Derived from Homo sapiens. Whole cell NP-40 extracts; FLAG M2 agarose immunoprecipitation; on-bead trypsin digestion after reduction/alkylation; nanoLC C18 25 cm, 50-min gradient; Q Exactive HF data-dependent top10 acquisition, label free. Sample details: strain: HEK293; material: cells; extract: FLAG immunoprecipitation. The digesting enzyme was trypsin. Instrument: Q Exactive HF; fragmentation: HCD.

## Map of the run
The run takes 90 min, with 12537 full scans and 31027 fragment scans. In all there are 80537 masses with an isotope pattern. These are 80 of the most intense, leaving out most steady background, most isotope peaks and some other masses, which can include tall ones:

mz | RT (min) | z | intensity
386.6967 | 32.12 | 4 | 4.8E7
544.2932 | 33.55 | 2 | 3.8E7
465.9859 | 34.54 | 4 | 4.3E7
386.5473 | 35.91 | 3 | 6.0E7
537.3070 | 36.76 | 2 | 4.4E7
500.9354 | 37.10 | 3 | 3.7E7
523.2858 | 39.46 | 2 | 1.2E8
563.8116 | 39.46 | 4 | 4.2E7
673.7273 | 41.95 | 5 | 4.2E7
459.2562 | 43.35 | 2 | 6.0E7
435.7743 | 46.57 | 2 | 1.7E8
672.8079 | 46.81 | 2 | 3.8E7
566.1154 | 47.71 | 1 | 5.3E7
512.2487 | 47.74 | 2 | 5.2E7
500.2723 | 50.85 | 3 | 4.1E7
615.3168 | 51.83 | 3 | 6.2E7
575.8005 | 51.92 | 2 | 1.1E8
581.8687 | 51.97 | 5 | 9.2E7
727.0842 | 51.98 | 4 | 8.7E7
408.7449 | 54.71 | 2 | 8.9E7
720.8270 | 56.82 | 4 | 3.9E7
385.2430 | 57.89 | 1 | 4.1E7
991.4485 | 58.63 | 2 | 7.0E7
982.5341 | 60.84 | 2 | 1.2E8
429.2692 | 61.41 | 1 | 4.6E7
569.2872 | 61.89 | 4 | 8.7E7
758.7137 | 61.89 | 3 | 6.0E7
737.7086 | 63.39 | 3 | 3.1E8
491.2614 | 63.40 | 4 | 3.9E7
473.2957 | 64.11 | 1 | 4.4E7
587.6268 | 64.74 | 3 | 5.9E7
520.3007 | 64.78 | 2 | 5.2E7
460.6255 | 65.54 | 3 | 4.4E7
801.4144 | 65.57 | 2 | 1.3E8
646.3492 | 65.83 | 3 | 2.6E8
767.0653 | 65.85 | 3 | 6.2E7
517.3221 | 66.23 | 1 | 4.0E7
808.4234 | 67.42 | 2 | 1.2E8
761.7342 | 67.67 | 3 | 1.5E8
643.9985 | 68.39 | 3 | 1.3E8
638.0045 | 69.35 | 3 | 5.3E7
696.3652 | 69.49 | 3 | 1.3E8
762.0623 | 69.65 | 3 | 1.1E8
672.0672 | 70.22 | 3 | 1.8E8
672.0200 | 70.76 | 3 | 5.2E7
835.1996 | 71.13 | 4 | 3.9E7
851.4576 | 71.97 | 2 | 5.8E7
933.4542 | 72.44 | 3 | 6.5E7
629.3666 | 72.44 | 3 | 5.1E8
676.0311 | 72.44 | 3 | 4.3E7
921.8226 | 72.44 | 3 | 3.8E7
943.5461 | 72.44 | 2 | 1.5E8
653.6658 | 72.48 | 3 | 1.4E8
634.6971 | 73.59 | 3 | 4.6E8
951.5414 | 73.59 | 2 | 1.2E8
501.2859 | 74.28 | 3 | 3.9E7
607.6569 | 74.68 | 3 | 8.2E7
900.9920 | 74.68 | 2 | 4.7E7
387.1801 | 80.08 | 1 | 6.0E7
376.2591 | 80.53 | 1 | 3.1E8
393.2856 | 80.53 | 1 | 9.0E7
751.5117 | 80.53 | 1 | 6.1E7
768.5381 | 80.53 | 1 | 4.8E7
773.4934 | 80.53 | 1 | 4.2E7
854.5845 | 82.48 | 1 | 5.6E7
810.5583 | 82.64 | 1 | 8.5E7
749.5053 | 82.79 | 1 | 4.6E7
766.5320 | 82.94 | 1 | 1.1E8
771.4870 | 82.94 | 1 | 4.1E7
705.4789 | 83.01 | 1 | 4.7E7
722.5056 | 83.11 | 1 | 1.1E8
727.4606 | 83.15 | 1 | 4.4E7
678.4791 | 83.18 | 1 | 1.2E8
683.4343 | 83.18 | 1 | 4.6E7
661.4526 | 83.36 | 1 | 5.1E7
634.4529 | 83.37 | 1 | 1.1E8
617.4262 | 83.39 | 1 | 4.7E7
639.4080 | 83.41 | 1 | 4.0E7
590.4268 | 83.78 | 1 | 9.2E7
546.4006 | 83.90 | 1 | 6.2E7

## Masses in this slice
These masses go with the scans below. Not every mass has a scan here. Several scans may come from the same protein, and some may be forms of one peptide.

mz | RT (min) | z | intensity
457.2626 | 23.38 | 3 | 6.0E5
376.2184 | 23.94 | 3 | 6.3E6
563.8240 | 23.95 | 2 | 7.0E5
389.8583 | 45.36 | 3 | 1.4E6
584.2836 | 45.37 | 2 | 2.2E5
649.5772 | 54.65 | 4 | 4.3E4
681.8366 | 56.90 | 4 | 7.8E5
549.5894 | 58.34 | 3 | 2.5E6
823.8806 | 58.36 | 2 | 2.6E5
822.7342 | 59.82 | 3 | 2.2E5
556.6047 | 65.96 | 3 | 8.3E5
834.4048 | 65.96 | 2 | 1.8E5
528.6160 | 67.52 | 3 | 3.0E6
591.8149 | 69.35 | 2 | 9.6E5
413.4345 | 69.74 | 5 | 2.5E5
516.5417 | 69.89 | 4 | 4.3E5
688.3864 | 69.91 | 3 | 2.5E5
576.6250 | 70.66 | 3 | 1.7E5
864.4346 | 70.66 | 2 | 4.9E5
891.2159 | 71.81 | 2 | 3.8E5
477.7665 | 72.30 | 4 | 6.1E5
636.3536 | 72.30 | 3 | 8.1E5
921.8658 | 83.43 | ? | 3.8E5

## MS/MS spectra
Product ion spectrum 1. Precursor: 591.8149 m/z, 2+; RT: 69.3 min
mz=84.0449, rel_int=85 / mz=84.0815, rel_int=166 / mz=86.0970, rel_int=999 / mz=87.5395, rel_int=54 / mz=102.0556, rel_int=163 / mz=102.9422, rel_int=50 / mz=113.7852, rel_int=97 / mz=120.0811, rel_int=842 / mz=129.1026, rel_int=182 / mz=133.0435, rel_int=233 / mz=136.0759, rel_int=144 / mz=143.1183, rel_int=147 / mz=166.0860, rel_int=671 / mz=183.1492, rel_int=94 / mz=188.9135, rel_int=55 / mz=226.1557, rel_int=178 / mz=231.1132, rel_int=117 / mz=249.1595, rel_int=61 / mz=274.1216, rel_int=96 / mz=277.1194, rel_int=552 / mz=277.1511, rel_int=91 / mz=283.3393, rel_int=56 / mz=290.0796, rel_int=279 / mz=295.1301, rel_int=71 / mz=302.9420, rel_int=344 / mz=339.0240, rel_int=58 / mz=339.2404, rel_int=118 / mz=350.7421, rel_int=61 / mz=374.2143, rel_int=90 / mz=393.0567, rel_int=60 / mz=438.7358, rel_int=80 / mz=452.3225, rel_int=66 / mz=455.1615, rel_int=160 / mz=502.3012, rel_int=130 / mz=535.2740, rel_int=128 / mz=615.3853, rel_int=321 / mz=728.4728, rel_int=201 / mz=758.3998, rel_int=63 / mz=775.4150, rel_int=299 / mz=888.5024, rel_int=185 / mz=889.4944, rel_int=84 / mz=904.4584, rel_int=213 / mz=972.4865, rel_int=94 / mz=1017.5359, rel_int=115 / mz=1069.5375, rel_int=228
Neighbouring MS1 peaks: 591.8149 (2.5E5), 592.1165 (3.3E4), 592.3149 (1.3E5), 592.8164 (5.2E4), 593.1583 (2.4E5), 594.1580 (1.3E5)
Match: LPKLYLC(cam)EF
Conf.: confident
Also possible: none
Fragment assignments:
immonium E-H2O 84.0449
immonium K-NH3 84.0815
immonium L/I 86.0970
immonium E 102.0556
immonium F 120.0811
immonium C(cam) 133.0435
immonium Y 136.0759
y(1) 166.0860
a(2) 183.1492
int(PK) 226.1557
int(LC(cam)) 274.1216
y(2)-H2O 277.1194
int(C(cam)E) 290.0796
y(2) 295.1301
b(3) 339.2404
b(4) 452.3225
y(3) 455.1615
int(PKLY) 502.3012
y(8)++ 535.2740
b(5) 615.3853
b(6) 728.4728
int(PKLYLC(cam)) 775.4150
b(7) 888.5024
y(7) 972.4865
b(8) 1017.5359
y(8) 1069.5375

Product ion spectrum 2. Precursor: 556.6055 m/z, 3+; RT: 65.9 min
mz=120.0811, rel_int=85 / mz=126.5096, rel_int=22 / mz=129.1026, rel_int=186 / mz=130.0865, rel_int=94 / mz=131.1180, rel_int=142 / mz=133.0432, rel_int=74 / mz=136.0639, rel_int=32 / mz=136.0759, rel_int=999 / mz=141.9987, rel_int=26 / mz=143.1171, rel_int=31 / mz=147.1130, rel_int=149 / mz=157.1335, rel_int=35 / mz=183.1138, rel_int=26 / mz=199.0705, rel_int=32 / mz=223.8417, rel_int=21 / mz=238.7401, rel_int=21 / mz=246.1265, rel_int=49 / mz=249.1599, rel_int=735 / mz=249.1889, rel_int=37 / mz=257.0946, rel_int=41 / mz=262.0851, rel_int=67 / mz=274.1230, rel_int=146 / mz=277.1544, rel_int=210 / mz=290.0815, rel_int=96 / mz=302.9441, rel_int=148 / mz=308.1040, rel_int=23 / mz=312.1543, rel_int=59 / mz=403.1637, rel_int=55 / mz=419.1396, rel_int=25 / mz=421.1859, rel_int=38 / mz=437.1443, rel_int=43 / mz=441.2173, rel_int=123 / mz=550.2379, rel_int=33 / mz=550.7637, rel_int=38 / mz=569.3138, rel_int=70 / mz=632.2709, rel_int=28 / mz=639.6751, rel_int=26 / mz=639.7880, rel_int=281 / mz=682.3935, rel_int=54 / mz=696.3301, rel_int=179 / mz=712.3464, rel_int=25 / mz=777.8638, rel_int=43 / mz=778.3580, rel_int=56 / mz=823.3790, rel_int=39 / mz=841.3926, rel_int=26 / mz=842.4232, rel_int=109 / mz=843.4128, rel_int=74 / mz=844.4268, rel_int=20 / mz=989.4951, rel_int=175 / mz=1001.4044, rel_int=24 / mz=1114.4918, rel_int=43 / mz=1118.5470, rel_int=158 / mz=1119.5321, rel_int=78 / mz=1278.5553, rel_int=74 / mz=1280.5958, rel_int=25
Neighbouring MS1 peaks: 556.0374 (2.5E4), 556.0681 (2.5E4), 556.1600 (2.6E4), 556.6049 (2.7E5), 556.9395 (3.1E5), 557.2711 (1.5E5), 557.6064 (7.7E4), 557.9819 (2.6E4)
Match: LYLC(cam)EFC(cam)LKYMK
Conf.: confident
Also possible: none
Fragment assignments:
immonium F 120.0811
y(1)-H2O 129.1026
y(1)-NH3 130.0865
immonium C(cam) 133.0432
immonium Y 136.0759
y(1) 147.1130
int(LC(cam)-CO) 246.1265
a(2) 249.1599
int(C(cam)E-CO) 262.0851
int(LC(cam)) 274.1230
b(2) 277.1544
int(C(cam)E) 290.0815
int(FC(cam)) 308.1040
int(LC(cam)E) 403.1637
y(3) 441.2173
y(8)-H2O++ 550.7637
y(4) 569.3138
y(9)++ 639.7880
y(5) 682.3935
y(10)++ 696.3301
y(11)++ 777.8638
y(6) 842.4232
y(7) 989.4951
y(8) 1118.5470
y(9) 1278.5553

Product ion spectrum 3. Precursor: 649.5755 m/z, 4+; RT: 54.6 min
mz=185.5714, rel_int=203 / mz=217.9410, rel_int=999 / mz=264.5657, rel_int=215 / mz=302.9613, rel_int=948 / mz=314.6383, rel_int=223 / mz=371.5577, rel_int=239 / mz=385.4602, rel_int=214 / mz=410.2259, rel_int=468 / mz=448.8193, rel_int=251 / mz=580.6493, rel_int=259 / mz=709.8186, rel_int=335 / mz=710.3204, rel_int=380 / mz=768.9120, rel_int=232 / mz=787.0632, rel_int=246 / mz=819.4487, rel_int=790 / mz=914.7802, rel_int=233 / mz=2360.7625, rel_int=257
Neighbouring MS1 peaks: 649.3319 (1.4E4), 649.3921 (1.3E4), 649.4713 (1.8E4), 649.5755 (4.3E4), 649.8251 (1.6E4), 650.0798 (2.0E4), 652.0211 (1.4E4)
Match: HC(cam)QQKYNVSC(cam)IMILPQYQRK as its M+1 isotope
Conf.: possible
Also possible: none
Fragment assignments:
y(6)++ 410.2259
b(11)++ 709.8186
b(11)++ 13C 710.3204
y(12)++ 768.9120
y(6) 819.4487

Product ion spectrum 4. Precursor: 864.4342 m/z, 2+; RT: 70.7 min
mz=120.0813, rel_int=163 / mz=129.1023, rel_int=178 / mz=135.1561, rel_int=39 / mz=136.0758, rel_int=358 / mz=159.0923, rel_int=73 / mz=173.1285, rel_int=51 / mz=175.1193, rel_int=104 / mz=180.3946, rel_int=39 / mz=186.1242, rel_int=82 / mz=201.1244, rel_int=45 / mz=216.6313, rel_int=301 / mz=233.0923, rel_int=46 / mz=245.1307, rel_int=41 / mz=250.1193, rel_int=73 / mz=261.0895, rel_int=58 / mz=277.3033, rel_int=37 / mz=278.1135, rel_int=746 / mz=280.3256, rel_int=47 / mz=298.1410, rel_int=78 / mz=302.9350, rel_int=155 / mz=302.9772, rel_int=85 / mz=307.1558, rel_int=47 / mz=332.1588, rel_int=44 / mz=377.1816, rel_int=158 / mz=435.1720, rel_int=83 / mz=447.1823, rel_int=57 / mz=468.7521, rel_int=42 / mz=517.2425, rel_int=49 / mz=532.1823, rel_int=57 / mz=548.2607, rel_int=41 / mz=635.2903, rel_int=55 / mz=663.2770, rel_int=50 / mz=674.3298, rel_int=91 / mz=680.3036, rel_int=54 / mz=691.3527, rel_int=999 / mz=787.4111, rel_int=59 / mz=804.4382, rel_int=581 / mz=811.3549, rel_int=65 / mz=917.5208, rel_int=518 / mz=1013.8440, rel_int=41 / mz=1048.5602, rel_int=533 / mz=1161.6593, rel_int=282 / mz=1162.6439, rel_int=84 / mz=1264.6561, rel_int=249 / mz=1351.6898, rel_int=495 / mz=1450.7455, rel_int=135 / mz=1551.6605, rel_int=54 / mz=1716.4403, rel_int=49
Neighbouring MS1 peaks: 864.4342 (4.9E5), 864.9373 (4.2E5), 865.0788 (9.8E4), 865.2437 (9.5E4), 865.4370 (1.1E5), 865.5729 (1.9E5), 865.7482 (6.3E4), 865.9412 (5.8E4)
Match: YNVSCIMILPQYQR
Conf.: confident
Also possible: none
Fragment assignments:
immonium Y 136.0758
y(1) 175.1193
int(IM) 245.1307
a(2) 250.1193
b(2)-NH3 261.0895
b(2) 278.1135
b(3) 377.1816
int(SCIM) 435.1720
b(4)-NH3 447.1823
int(PQYQ) 517.2425
b(6)-NH3 663.2770
y(5)-NH3 674.3298
b(6) 680.3036
y(5) 691.3527
y(6)-NH3 787.4111
y(6) 804.4382
b(7) 811.3549
y(7) 917.5208
y(8) 1048.5602
y(10) 1264.6561
y(11) 1351.6898
y(12) 1450.7455

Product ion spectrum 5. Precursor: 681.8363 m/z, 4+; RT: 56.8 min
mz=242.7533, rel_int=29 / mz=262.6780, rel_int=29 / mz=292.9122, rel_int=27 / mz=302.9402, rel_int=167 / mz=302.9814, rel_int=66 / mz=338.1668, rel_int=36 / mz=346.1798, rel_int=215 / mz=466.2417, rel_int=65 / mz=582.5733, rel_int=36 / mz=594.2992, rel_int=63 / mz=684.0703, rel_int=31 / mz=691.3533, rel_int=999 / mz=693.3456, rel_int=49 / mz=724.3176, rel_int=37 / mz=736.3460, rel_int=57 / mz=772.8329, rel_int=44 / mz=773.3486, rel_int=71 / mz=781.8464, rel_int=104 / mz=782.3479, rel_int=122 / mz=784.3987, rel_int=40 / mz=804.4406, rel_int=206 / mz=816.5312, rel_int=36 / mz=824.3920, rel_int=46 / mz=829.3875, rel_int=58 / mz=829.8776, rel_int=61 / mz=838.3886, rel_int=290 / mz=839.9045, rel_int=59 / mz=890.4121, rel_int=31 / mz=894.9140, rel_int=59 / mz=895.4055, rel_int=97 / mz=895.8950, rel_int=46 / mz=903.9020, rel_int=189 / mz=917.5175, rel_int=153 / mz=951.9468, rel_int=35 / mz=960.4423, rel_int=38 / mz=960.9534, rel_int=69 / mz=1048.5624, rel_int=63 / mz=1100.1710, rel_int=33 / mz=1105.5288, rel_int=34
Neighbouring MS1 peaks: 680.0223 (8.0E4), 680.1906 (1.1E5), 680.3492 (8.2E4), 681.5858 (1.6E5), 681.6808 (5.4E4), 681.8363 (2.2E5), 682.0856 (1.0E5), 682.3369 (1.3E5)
Match: EKHC(cam)QQKYNVSC(cam)IMILPQYQR as its M+1 isotope
Conf.: probable
Also possible: none
Fragment assignments:
y(5)++ 346.1798
y(3) 466.2417
y(4) 594.2992
y(5) 691.3533
b(12)++ 781.8464
b(12)++ 13C 782.3479
y(6) 804.4406
b(13)-H2O++ 829.3875
b(13)-NH3++ 829.8776
b(13)++ 838.3886
b(14)++ 903.9020
y(7) 917.5175
b(15)++ 960.4423
y(8) 1048.5624

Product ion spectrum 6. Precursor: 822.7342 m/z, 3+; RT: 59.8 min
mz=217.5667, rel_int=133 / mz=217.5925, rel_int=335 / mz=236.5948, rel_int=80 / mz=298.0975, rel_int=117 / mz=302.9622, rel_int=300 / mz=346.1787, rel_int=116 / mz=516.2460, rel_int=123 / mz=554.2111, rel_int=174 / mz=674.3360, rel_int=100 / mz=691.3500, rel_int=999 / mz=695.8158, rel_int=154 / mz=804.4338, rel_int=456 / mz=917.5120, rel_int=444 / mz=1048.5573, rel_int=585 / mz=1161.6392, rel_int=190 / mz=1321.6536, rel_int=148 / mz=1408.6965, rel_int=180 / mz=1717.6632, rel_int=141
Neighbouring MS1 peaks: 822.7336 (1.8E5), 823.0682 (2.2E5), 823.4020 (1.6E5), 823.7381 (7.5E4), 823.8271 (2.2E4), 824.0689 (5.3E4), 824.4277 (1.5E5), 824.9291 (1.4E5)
Relative to scan 4, the neutral mass is about 738.33 Da heavier. The peaks in common include that scan's y(5), y(6), y(7) and y(8).
Match: HC(cam)QQKYNVSC(cam)IMILPQYQR
Conf.: confident
Also possible: none
Fragment assignments:
b(2) 298.0975
y(5)++ 346.1787
b(4) 554.2111
y(5) 691.3500
y(6) 804.4338
y(7) 917.5120
y(8) 1048.5573
y(9) 1161.6392
y(11) 1408.6965

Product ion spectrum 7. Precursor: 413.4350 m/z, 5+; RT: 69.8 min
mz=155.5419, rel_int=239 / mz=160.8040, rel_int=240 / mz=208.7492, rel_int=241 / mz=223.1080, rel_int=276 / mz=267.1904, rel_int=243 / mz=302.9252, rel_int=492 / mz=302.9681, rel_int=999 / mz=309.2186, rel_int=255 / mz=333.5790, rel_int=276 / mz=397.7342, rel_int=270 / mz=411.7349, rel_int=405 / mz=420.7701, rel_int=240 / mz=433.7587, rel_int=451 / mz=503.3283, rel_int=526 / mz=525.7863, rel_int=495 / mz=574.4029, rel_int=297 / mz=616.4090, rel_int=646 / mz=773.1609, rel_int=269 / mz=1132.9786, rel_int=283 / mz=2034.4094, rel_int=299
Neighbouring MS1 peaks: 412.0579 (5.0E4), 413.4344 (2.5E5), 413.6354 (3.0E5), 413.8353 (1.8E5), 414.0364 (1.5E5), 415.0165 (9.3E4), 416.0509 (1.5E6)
Match: KGYGRFLIDFSYLLSKR
Conf.: probable
Also possible: none
Fragment assignments:
b(7)++ 411.7349
y(7)++ 433.7587
y(4) 503.3283
b(9)++ 525.7863
y(5) 616.4090

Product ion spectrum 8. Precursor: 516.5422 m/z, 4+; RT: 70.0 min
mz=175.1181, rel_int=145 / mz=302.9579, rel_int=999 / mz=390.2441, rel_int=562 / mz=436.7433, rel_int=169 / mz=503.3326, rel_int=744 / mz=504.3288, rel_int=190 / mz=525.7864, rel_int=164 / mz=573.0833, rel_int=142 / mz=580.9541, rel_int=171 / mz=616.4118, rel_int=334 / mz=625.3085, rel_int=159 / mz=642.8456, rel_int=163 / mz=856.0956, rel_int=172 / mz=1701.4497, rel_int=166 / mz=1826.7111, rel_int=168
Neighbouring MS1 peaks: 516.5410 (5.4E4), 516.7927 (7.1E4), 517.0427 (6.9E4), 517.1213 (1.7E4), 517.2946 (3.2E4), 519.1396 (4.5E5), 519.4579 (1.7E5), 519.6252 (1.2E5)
The same neutral mass as scan 7, at another charge and at about the same time. Recurring here: scan 7's b(9)++, y(4) and y(5).
Match: KGYGRFLIDFSYLLSKR
Conf.: probable
Also possible: none
Fragment assignments:
y(1) 175.1181
y(3) 390.2441
y(4) 503.3326
b(9)++ 525.7864
y(5) 616.4118
b(11)++ 642.8456

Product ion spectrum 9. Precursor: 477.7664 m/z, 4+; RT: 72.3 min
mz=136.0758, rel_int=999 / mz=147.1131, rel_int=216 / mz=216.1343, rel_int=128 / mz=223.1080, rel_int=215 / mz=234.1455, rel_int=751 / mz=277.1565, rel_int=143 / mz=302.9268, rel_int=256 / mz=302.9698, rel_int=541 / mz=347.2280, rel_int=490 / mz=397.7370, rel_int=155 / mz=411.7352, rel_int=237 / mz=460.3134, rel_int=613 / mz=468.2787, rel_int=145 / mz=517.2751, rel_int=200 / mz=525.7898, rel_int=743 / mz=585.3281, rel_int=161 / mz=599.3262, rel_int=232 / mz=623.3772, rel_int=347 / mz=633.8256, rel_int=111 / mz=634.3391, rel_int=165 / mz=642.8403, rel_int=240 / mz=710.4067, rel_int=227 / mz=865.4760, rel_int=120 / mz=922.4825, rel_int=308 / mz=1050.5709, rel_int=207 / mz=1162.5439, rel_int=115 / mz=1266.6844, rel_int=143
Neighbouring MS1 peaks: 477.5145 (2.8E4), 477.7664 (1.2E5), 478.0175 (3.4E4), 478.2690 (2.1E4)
Match: KGYGRFLIDFSYLLSK as its M+1 isotope
Conf.: confident
Also possible: none
Fragment assignments:
immonium Y 136.0758
y(1) 147.1131
y(2)-H2O 216.1343
y(2) 234.1455
int(YL) 277.1565
y(3) 347.2280
b(7)++ 411.7352
y(4) 460.3134
b(8)++ 468.2787
b(9)-NH3++ 517.2751
b(9)++ 525.7898
b(10)++ 599.3262
y(5) 623.3772
b(11)++ 642.8403
y(6) 710.4067
b(9) 1050.5709

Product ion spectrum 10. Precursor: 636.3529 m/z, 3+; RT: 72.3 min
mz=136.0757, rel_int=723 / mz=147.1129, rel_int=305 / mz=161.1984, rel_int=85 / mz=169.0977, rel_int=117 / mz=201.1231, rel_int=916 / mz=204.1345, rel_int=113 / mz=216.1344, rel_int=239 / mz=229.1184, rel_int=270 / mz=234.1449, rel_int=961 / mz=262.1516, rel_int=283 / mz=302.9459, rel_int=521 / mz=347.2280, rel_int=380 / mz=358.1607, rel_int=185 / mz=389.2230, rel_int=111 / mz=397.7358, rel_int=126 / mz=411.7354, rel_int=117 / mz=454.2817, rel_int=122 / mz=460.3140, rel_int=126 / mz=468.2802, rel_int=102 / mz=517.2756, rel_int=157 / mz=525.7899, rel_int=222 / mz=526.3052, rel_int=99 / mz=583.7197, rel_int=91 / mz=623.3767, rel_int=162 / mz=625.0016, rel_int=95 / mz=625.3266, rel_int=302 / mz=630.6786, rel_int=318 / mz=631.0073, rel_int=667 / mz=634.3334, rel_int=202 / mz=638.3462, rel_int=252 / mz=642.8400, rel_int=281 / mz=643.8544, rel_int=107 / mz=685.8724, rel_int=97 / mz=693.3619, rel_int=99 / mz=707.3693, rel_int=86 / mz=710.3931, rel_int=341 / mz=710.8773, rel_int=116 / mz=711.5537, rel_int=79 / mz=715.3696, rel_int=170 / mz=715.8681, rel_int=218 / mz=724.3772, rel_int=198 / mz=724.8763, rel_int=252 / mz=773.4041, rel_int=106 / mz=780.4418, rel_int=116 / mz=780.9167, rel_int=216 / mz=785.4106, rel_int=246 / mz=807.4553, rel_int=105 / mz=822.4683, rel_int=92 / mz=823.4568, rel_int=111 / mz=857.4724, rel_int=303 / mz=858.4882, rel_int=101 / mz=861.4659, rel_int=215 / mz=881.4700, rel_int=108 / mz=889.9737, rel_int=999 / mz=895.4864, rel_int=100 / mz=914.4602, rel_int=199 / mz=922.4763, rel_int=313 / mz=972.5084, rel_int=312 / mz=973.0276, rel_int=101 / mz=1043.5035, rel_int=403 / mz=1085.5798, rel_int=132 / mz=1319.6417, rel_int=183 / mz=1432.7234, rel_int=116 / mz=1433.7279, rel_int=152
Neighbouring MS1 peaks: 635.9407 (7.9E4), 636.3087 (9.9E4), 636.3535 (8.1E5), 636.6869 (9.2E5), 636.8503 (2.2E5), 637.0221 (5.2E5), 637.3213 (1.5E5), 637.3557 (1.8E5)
Compared with scan 7, this peptide measures about 156.10 Da lighter. Recurring here: that scan's b(7)++ and b(9)++. Moved by the same mass: that scan's y(4) to 347.2280 (y(3) here), y(5) to 460.3140 (y(4) here).
Match: KGYGRFLIDFSYLLSK
Conf.: confident
Also possible: none
Fragment assignments:
immonium Y 136.0757
y(1) 147.1129
b(2)-NH3 169.0977
int(LS) 201.1231
y(2)-H2O 216.1344
int(ID) 229.1184
y(2) 234.1449
y(3) 347.2280
b(7)++ 411.7354
y(4) 460.3140
b(8)++ 468.2802
b(9)-NH3++ 517.2756
b(9)++ 525.7899
y(5) 623.3767
precursor-NH3+++ 630.6786
precursor-NH3+++ 13C 631.0073
b(11)-NH3++ 634.3334
b(11)++ 642.8400
b(12)-H2O++ 715.3696
b(12)-NH3++ 715.8681
b(12)++ 724.3772
b(12)++ 13C 724.8763
b(13)++ 780.9167
b(7) 822.4683
y(7) 857.4724
y(14)++ 861.4659
y(15)-NH3++ 881.4700
y(15)++ 889.9737
y(8) 972.5084
y(9) 1085.5798

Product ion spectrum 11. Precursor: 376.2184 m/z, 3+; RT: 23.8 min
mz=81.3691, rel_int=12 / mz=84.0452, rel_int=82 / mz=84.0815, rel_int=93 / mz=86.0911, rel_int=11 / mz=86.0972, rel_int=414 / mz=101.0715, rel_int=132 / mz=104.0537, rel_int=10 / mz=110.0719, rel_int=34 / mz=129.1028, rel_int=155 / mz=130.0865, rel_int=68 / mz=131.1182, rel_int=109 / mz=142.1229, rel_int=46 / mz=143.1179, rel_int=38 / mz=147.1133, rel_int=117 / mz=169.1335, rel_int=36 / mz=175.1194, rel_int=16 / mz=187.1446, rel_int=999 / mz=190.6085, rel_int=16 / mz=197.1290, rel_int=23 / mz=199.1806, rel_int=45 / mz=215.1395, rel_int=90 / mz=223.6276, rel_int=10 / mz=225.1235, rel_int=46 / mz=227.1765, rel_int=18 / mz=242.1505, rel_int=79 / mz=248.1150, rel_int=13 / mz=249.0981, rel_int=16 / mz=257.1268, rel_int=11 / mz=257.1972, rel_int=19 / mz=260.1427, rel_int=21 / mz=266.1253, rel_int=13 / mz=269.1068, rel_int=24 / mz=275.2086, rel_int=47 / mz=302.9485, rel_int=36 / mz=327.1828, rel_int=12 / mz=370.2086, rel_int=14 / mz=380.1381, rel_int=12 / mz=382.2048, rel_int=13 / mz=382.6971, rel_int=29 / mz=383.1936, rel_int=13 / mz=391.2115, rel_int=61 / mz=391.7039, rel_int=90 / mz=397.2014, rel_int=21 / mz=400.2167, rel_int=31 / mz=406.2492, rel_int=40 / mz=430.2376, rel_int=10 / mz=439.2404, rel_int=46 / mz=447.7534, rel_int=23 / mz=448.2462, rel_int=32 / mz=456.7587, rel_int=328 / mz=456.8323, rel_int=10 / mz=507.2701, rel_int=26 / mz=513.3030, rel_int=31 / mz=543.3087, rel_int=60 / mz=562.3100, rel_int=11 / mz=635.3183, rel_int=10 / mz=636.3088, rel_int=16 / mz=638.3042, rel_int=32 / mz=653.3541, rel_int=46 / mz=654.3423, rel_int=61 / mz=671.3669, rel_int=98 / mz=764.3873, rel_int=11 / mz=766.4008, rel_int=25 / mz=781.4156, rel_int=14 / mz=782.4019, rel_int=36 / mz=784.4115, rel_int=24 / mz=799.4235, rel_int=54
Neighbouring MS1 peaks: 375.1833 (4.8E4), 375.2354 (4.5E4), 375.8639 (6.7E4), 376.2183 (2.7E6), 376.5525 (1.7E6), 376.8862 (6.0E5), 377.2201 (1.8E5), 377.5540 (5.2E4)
Match: TILQQHMKK
Conf.: confident
Also possible: none
Fragment assignments:
immonium Q-NH3 84.0452
immonium K-NH3 84.0815
immonium L/I 86.0972
immonium Q 101.0715
immonium M 104.0537
immonium H 110.0719
y(1)-H2O 129.1028
y(1)-NH3 130.0865
y(1) 147.1133
a(2) 187.1446
b(2)-H2O 197.1290
int(IL-CO) 199.1806
b(2) 215.1395
int(IL) 227.1765
int(LQ) 242.1505
int(QQ) 257.1268
y(2)-H2O 257.1972
int(MK) 260.1427
int(QH) 266.1253
int(HM) 269.1068
y(2) 275.2086
int(LQQ) 370.2086
y(6)-NH3++ 391.7039
int(HMK) 397.2014
y(6)++ 400.2167
y(3) 406.2492
y(7)-NH3++ 448.2462
y(7)++ 456.7587
int(LQQH) 507.2701
y(8)++ 513.3030
y(4) 543.3087
y(5)-NH3 654.3423
y(5) 671.3669
y(6)-NH3 782.4019
y(6) 799.4235

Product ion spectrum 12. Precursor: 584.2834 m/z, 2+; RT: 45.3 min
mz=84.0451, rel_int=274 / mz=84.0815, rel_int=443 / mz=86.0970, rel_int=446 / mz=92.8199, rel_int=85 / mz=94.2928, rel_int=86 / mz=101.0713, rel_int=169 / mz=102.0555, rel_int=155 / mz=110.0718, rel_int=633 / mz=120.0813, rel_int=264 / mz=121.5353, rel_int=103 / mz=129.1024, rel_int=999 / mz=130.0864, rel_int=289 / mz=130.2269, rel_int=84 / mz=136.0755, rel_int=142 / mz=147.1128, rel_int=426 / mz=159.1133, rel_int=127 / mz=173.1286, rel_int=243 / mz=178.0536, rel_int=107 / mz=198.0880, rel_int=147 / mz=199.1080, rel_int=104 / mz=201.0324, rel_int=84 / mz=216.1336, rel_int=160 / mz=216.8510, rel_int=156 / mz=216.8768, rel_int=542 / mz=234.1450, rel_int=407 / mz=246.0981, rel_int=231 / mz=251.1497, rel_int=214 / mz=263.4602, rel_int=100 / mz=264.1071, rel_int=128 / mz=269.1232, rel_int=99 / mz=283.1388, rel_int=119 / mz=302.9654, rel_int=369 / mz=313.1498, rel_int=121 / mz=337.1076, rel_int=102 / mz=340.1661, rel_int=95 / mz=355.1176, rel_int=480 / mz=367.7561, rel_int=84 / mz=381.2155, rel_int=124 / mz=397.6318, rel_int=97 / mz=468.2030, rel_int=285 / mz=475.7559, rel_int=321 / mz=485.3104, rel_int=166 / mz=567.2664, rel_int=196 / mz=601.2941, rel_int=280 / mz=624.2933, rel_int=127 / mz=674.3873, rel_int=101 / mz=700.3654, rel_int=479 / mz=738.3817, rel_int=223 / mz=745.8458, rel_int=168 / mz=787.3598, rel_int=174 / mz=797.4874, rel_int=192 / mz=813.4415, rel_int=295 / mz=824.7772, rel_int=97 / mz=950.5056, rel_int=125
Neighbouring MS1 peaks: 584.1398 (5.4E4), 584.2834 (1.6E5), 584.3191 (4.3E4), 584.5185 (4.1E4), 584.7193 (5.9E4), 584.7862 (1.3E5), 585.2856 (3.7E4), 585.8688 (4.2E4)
Match: GC(cam)HLVGYFSK
Conf.: confident
Also possible: none
Fragment assignments:
immonium K-NH3 84.0815
immonium L/I 86.0970
immonium H 110.0718
immonium F 120.0813
y(1)-H2O 129.1024
y(1)-NH3 130.0864
immonium Y 136.0755
y(1) 147.1128
y(2)-H2O 216.1336
y(2) 234.1450
int(HL) 251.1497
b(3)-H2O 337.1076
b(3) 355.1176
y(3) 381.2155
b(4) 468.2030
y(8)++ 475.7559
b(5) 567.2664
y(5) 601.2941
b(6) 624.2933
y(6) 700.3654
b(7) 787.3598
y(7) 813.4415
y(8) 950.5056

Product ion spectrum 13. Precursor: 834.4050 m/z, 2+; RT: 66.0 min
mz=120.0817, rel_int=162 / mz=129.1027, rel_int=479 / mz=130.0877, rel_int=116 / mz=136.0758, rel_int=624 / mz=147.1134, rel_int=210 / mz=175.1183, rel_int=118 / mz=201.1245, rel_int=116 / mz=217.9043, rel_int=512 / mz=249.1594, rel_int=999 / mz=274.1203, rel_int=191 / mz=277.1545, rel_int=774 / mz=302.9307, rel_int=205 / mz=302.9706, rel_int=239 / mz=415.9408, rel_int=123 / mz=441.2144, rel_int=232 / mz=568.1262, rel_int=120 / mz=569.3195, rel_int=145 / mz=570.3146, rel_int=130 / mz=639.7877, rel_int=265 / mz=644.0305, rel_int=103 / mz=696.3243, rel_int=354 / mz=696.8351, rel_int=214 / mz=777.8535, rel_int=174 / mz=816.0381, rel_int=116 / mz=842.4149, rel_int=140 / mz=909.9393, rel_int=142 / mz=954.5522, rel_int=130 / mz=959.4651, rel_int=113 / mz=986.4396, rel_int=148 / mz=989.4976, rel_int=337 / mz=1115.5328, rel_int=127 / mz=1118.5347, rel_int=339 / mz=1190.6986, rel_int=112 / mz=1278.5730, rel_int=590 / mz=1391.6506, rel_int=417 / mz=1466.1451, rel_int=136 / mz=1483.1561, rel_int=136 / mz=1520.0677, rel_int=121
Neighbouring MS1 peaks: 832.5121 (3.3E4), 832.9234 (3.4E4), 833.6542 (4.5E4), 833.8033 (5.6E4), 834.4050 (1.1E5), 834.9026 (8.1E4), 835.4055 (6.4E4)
The same neutral mass as scan 2, in a different charge state and at about the same time. Recurring here: that scan's y(4), y(6), y(7), y(8), y(9), y(9)++, y(10)++ and y(11)++.
Match: LYLC(cam)EFC(cam)LKYMK
Conf.: confident
Also possible: none
Fragment assignments:
immonium F 120.0817
y(1)-H2O 129.1027
y(1)-NH3 130.0877
immonium Y 136.0758
y(1) 147.1134
a(2) 249.1594
int(LC(cam)) 274.1203
b(2) 277.1545
y(3) 441.2144
y(4) 569.3195
y(9)++ 639.7877
y(10)++ 696.3243
y(11)++ 777.8535
y(6) 842.4149
y(7) 989.4976
y(8) 1118.5347
y(9) 1278.5730
y(10) 1391.6506

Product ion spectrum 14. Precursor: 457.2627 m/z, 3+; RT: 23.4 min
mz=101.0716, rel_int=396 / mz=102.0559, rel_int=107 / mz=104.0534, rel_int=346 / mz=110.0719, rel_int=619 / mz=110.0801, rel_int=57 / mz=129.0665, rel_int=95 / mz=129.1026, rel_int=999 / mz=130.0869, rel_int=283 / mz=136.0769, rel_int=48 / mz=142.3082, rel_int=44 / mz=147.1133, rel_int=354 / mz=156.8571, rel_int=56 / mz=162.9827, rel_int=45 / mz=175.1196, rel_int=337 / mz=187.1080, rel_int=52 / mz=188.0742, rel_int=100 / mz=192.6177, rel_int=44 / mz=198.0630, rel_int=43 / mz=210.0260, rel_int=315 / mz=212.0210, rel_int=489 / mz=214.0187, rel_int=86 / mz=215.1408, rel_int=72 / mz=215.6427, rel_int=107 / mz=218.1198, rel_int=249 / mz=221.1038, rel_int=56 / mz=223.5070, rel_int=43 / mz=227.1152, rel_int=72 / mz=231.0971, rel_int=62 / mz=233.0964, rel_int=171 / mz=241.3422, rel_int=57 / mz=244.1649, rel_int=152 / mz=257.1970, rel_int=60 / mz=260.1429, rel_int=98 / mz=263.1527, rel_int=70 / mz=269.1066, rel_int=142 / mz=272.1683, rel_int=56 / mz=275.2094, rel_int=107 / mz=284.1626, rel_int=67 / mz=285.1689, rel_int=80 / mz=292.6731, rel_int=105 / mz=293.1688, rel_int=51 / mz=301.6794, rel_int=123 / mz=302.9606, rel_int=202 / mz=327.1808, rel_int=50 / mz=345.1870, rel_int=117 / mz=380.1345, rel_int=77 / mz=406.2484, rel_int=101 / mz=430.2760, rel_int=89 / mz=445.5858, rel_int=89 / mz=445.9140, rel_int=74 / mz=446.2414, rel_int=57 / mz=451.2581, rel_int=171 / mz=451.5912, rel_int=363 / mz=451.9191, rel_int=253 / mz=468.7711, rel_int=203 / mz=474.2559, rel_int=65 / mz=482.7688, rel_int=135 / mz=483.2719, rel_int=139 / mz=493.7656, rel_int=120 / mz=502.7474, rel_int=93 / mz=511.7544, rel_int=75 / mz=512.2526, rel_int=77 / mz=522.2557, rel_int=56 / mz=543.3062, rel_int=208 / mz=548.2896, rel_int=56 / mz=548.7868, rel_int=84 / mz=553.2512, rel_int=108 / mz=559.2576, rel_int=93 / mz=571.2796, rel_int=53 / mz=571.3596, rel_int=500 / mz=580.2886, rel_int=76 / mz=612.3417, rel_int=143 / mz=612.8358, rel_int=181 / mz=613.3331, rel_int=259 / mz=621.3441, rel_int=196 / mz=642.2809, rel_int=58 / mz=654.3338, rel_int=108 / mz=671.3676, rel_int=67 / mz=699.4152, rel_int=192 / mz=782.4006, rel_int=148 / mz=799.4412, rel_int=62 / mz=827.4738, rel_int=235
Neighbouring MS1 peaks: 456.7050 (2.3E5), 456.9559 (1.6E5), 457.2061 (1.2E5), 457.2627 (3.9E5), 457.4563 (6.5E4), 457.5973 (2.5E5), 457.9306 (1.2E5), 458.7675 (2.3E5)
Relative to scan 11, this peptide measures about 243.13 Da heavier. Recurring here: scan 11's y(1), y(2), y(3), y(4) and y(5).
Match: SRTILQQHMKK
Conf.: confident
Also possible: none
Fragment assignments:
immonium Q 101.0716
immonium M 104.0534
immonium H 110.0719
y(1)-H2O 129.1026
y(1)-NH3 130.0869
y(1) 147.1133
b(2)-NH3 227.1152
y(2)-H2O 257.1970
y(2) 275.2094
b(3)-H2O 327.1808
b(3) 345.1870
y(3) 406.2484
precursor-H2O+++ 451.2581
precursor-NH3+++ 451.5912
b(8)-NH3++ 474.2559
b(8)++ 482.7688
b(8)++ 13C 483.2719
y(4) 543.3062
b(9)++ 548.2896
b(5) 571.3596
b(10)++ 612.3417
y(5)-NH3 654.3338
y(5) 671.3676
b(6) 699.4152
y(6)-NH3 782.4006
b(7) 827.4738

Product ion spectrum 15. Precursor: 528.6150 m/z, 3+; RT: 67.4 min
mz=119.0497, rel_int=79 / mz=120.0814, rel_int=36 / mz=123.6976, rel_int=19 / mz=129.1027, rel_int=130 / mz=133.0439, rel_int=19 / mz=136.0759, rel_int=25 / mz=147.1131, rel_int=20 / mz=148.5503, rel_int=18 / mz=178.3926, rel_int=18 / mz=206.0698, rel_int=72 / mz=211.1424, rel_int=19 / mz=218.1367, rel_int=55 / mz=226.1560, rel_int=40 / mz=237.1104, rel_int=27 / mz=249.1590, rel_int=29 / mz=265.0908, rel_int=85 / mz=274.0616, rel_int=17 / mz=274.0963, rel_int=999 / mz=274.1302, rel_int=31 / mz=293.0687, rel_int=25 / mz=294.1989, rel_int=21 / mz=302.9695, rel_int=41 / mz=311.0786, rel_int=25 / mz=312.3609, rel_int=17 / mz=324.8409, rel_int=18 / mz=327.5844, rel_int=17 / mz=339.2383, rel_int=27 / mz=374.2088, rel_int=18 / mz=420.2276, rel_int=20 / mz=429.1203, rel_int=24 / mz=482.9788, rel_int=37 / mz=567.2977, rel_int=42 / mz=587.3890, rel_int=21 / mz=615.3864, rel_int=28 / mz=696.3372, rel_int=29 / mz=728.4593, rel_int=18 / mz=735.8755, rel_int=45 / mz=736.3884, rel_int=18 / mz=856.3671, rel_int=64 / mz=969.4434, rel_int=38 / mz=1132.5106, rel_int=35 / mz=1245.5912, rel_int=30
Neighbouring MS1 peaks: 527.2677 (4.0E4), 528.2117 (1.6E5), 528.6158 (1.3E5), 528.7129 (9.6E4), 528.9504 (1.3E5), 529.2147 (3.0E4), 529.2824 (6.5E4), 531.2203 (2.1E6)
Relative to scan 1, this peptide measures about 401.21 Da heavier. Recurring here: that scan's b(3), b(5) and b(6). Moved by the same mass, divided by the ion's charge: that scan's y(1) to 567.2977 (y(4) here), y(2) to 696.3372 (y(5) here), y(3) to 856.3671 (y(6) here), y(8)++ to 735.8755 (y(11)++ here).
Match: LPKLYLC(cam)EFC(cam)LK
Conf.: confident
Also possible: none
Fragment assignments:
immonium F 120.0814
y(1)-H2O 129.1027
immonium C(cam) 133.0439
immonium Y 136.0759
y(1) 147.1131
b(2) 211.1424
b(3) 339.2383
y(3) 420.2276
y(4) 567.2977
a(5) 587.3890
b(5) 615.3864
y(5) 696.3372
b(6) 728.4593
y(11)++ 735.8755
y(6) 856.3671
y(7) 969.4434
y(8) 1132.5106
y(9) 1245.5912

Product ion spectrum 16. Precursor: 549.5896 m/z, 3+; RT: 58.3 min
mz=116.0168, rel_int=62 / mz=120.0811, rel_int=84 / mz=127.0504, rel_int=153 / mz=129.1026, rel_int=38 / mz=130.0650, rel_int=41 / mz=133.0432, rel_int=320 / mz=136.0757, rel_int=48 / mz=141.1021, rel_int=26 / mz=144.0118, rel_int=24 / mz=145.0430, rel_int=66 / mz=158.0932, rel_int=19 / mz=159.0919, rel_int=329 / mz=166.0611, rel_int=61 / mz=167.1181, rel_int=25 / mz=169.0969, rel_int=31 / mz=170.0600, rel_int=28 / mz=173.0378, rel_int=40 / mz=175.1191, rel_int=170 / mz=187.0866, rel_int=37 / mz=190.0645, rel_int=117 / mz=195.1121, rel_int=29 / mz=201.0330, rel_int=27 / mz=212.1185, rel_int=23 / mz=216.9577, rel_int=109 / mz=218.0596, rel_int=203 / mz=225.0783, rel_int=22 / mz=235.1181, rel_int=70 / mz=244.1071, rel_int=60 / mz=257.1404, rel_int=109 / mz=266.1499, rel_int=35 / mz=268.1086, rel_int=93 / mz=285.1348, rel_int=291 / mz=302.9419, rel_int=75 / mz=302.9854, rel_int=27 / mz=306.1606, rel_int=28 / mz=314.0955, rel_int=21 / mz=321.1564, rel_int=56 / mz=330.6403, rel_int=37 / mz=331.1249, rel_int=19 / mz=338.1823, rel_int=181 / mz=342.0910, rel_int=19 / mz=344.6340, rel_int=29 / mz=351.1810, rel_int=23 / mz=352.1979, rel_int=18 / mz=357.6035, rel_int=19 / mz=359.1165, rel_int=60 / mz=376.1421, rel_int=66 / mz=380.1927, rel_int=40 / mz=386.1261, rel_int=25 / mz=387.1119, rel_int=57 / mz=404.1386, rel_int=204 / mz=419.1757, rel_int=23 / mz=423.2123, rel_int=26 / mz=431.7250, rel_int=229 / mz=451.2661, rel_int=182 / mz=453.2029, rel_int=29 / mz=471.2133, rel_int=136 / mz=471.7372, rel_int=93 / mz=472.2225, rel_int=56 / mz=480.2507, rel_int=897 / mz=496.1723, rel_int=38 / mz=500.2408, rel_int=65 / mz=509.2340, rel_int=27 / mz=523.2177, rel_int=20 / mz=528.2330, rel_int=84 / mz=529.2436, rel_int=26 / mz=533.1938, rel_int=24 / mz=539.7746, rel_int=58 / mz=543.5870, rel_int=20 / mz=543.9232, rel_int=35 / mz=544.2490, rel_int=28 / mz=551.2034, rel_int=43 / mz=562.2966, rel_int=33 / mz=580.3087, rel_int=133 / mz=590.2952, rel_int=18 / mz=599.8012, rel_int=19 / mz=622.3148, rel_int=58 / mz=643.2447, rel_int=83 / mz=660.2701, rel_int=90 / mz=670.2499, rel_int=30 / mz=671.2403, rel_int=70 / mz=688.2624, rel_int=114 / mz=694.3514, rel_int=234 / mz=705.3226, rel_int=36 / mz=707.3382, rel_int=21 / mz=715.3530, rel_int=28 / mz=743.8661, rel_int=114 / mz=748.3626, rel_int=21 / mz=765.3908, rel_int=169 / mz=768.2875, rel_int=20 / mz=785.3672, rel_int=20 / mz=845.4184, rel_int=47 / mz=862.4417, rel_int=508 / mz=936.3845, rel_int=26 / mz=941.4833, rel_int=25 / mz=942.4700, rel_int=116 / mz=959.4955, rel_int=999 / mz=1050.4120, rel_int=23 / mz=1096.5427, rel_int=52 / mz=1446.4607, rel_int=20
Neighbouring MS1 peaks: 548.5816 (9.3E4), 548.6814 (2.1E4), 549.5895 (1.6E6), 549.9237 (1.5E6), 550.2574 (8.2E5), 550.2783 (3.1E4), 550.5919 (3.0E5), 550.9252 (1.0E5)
Match: C(cam)GWFHPPANEIYR
Conf.: confident
Also possible: none
Fragment assignments:
immonium F 120.0811
a(1) 133.0432
immonium Y 136.0757
int(PA-CO) 141.1021
y(1)-NH3 158.0932
immonium W 159.0919
int(PP-CO) 167.1181
int(PA) 169.0969
y(1) 175.1191
a(2) 190.0645
int(PP) 195.1121
b(2) 218.0596
int(HP) 235.1181
int(GW) 244.1071
int(FH-CO) 257.1404
int(PPA) 266.1499
int(FH) 285.1348
y(2)-NH3 321.1564
y(2) 338.1823
b(5)++ 344.6340
a(3) 376.1421
int(PPAN) 380.1927
b(3)-H2O 386.1261
b(3) 404.1386
y(7)-NH3++ 423.2123
y(7)++ 431.7250
y(3) 451.2661
int(WFH) 471.2133
y(8)-NH3++ 471.7372
y(8)++ 480.2507
int(PPANE) 509.2340
int(GWFH) 528.2330
b(4)-H2O 533.1938
y(9)-H2O++ 539.7746
precursor-H2O+++ 543.5870
precursor-H2O+++ 13C 543.9232
b(4) 551.2034
y(4)-H2O 562.2966
y(4) 580.3087
y(10)++ 622.3148
a(5) 660.2701
b(5)-H2O 670.2499
b(5) 688.2624
y(5) 694.3514
y(11)++ 715.3530
y(12)++ 743.8661
y(6)-NH3 748.3626
y(6) 765.3908
y(7)-NH3 845.4184
y(7) 862.4417
y(8)-H2O 941.4833
y(8)-NH3 942.4700
y(8) 959.4955

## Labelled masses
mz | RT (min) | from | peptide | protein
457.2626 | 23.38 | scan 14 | SRTILQQHMKK | KAT6A
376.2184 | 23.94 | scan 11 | TILQQHMKK | KAT6A
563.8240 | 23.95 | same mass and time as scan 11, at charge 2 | TILQQHMKK | KAT6A
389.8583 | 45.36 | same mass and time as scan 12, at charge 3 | GC(cam)HLVGYFSK | KAT6A (or a close relative)
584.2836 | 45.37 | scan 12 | GC(cam)HLVGYFSK | KAT6A (or a close relative)
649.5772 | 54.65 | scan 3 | HC(cam)QQKYNVSC(cam)IMILPQYQRK as its M+1 isotope (uncertain) | KAT6A, if the peptide is right
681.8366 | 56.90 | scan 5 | EKHC(cam)QQKYNVSC(cam)IMILPQYQR as its M+1 isotope | KAT6A
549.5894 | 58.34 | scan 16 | C(cam)GWFHPPANEIYR | KAT6A (or a close relative)
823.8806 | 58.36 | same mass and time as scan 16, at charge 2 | C(cam)GWFHPPANEIYR | KAT6A (or a close relative)
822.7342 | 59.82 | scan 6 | HC(cam)QQKYNVSC(cam)IMILPQYQR | KAT6A
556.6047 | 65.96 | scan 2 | LYLC(cam)EFC(cam)LKYMK | KAT6A (or a close relative)
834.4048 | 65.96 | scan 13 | LYLC(cam)EFC(cam)LKYMK | KAT6A (or a close relative)
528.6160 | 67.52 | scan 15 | LPKLYLC(cam)EFC(cam)LK | KAT6A (or a close relative)
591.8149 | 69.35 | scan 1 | LPKLYLC(cam)EF | KAT6A (or a close relative)
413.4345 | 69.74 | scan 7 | KGYGRFLIDFSYLLSKR | KAT6A
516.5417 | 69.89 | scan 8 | KGYGRFLIDFSYLLSKR | KAT6A
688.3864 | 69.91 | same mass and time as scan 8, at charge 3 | KGYGRFLIDFSYLLSKR | KAT6A
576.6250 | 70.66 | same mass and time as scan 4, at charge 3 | YNVSCIMILPQYQR | KAT6A
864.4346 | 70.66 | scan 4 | YNVSCIMILPQYQR | KAT6A
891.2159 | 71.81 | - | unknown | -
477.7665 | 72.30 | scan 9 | KGYGRFLIDFSYLLSK as its M+1 isotope | KAT6A
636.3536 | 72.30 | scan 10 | KGYGRFLIDFSYLLSK | KAT6A
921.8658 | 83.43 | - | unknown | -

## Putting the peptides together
- Scans 1, 2, 4, 5, 6, 7, 8, 9, 10, 11, 12, 13, 14, 15 and 16: 12 peptides of Histone acetyltransferase KAT6A (KAT6A, Q92794). These scans cover residues 534-572 and 625-672 of its 2004 residues. 5 of the peptides could also come from a close relative. Scan 3 may belong here too.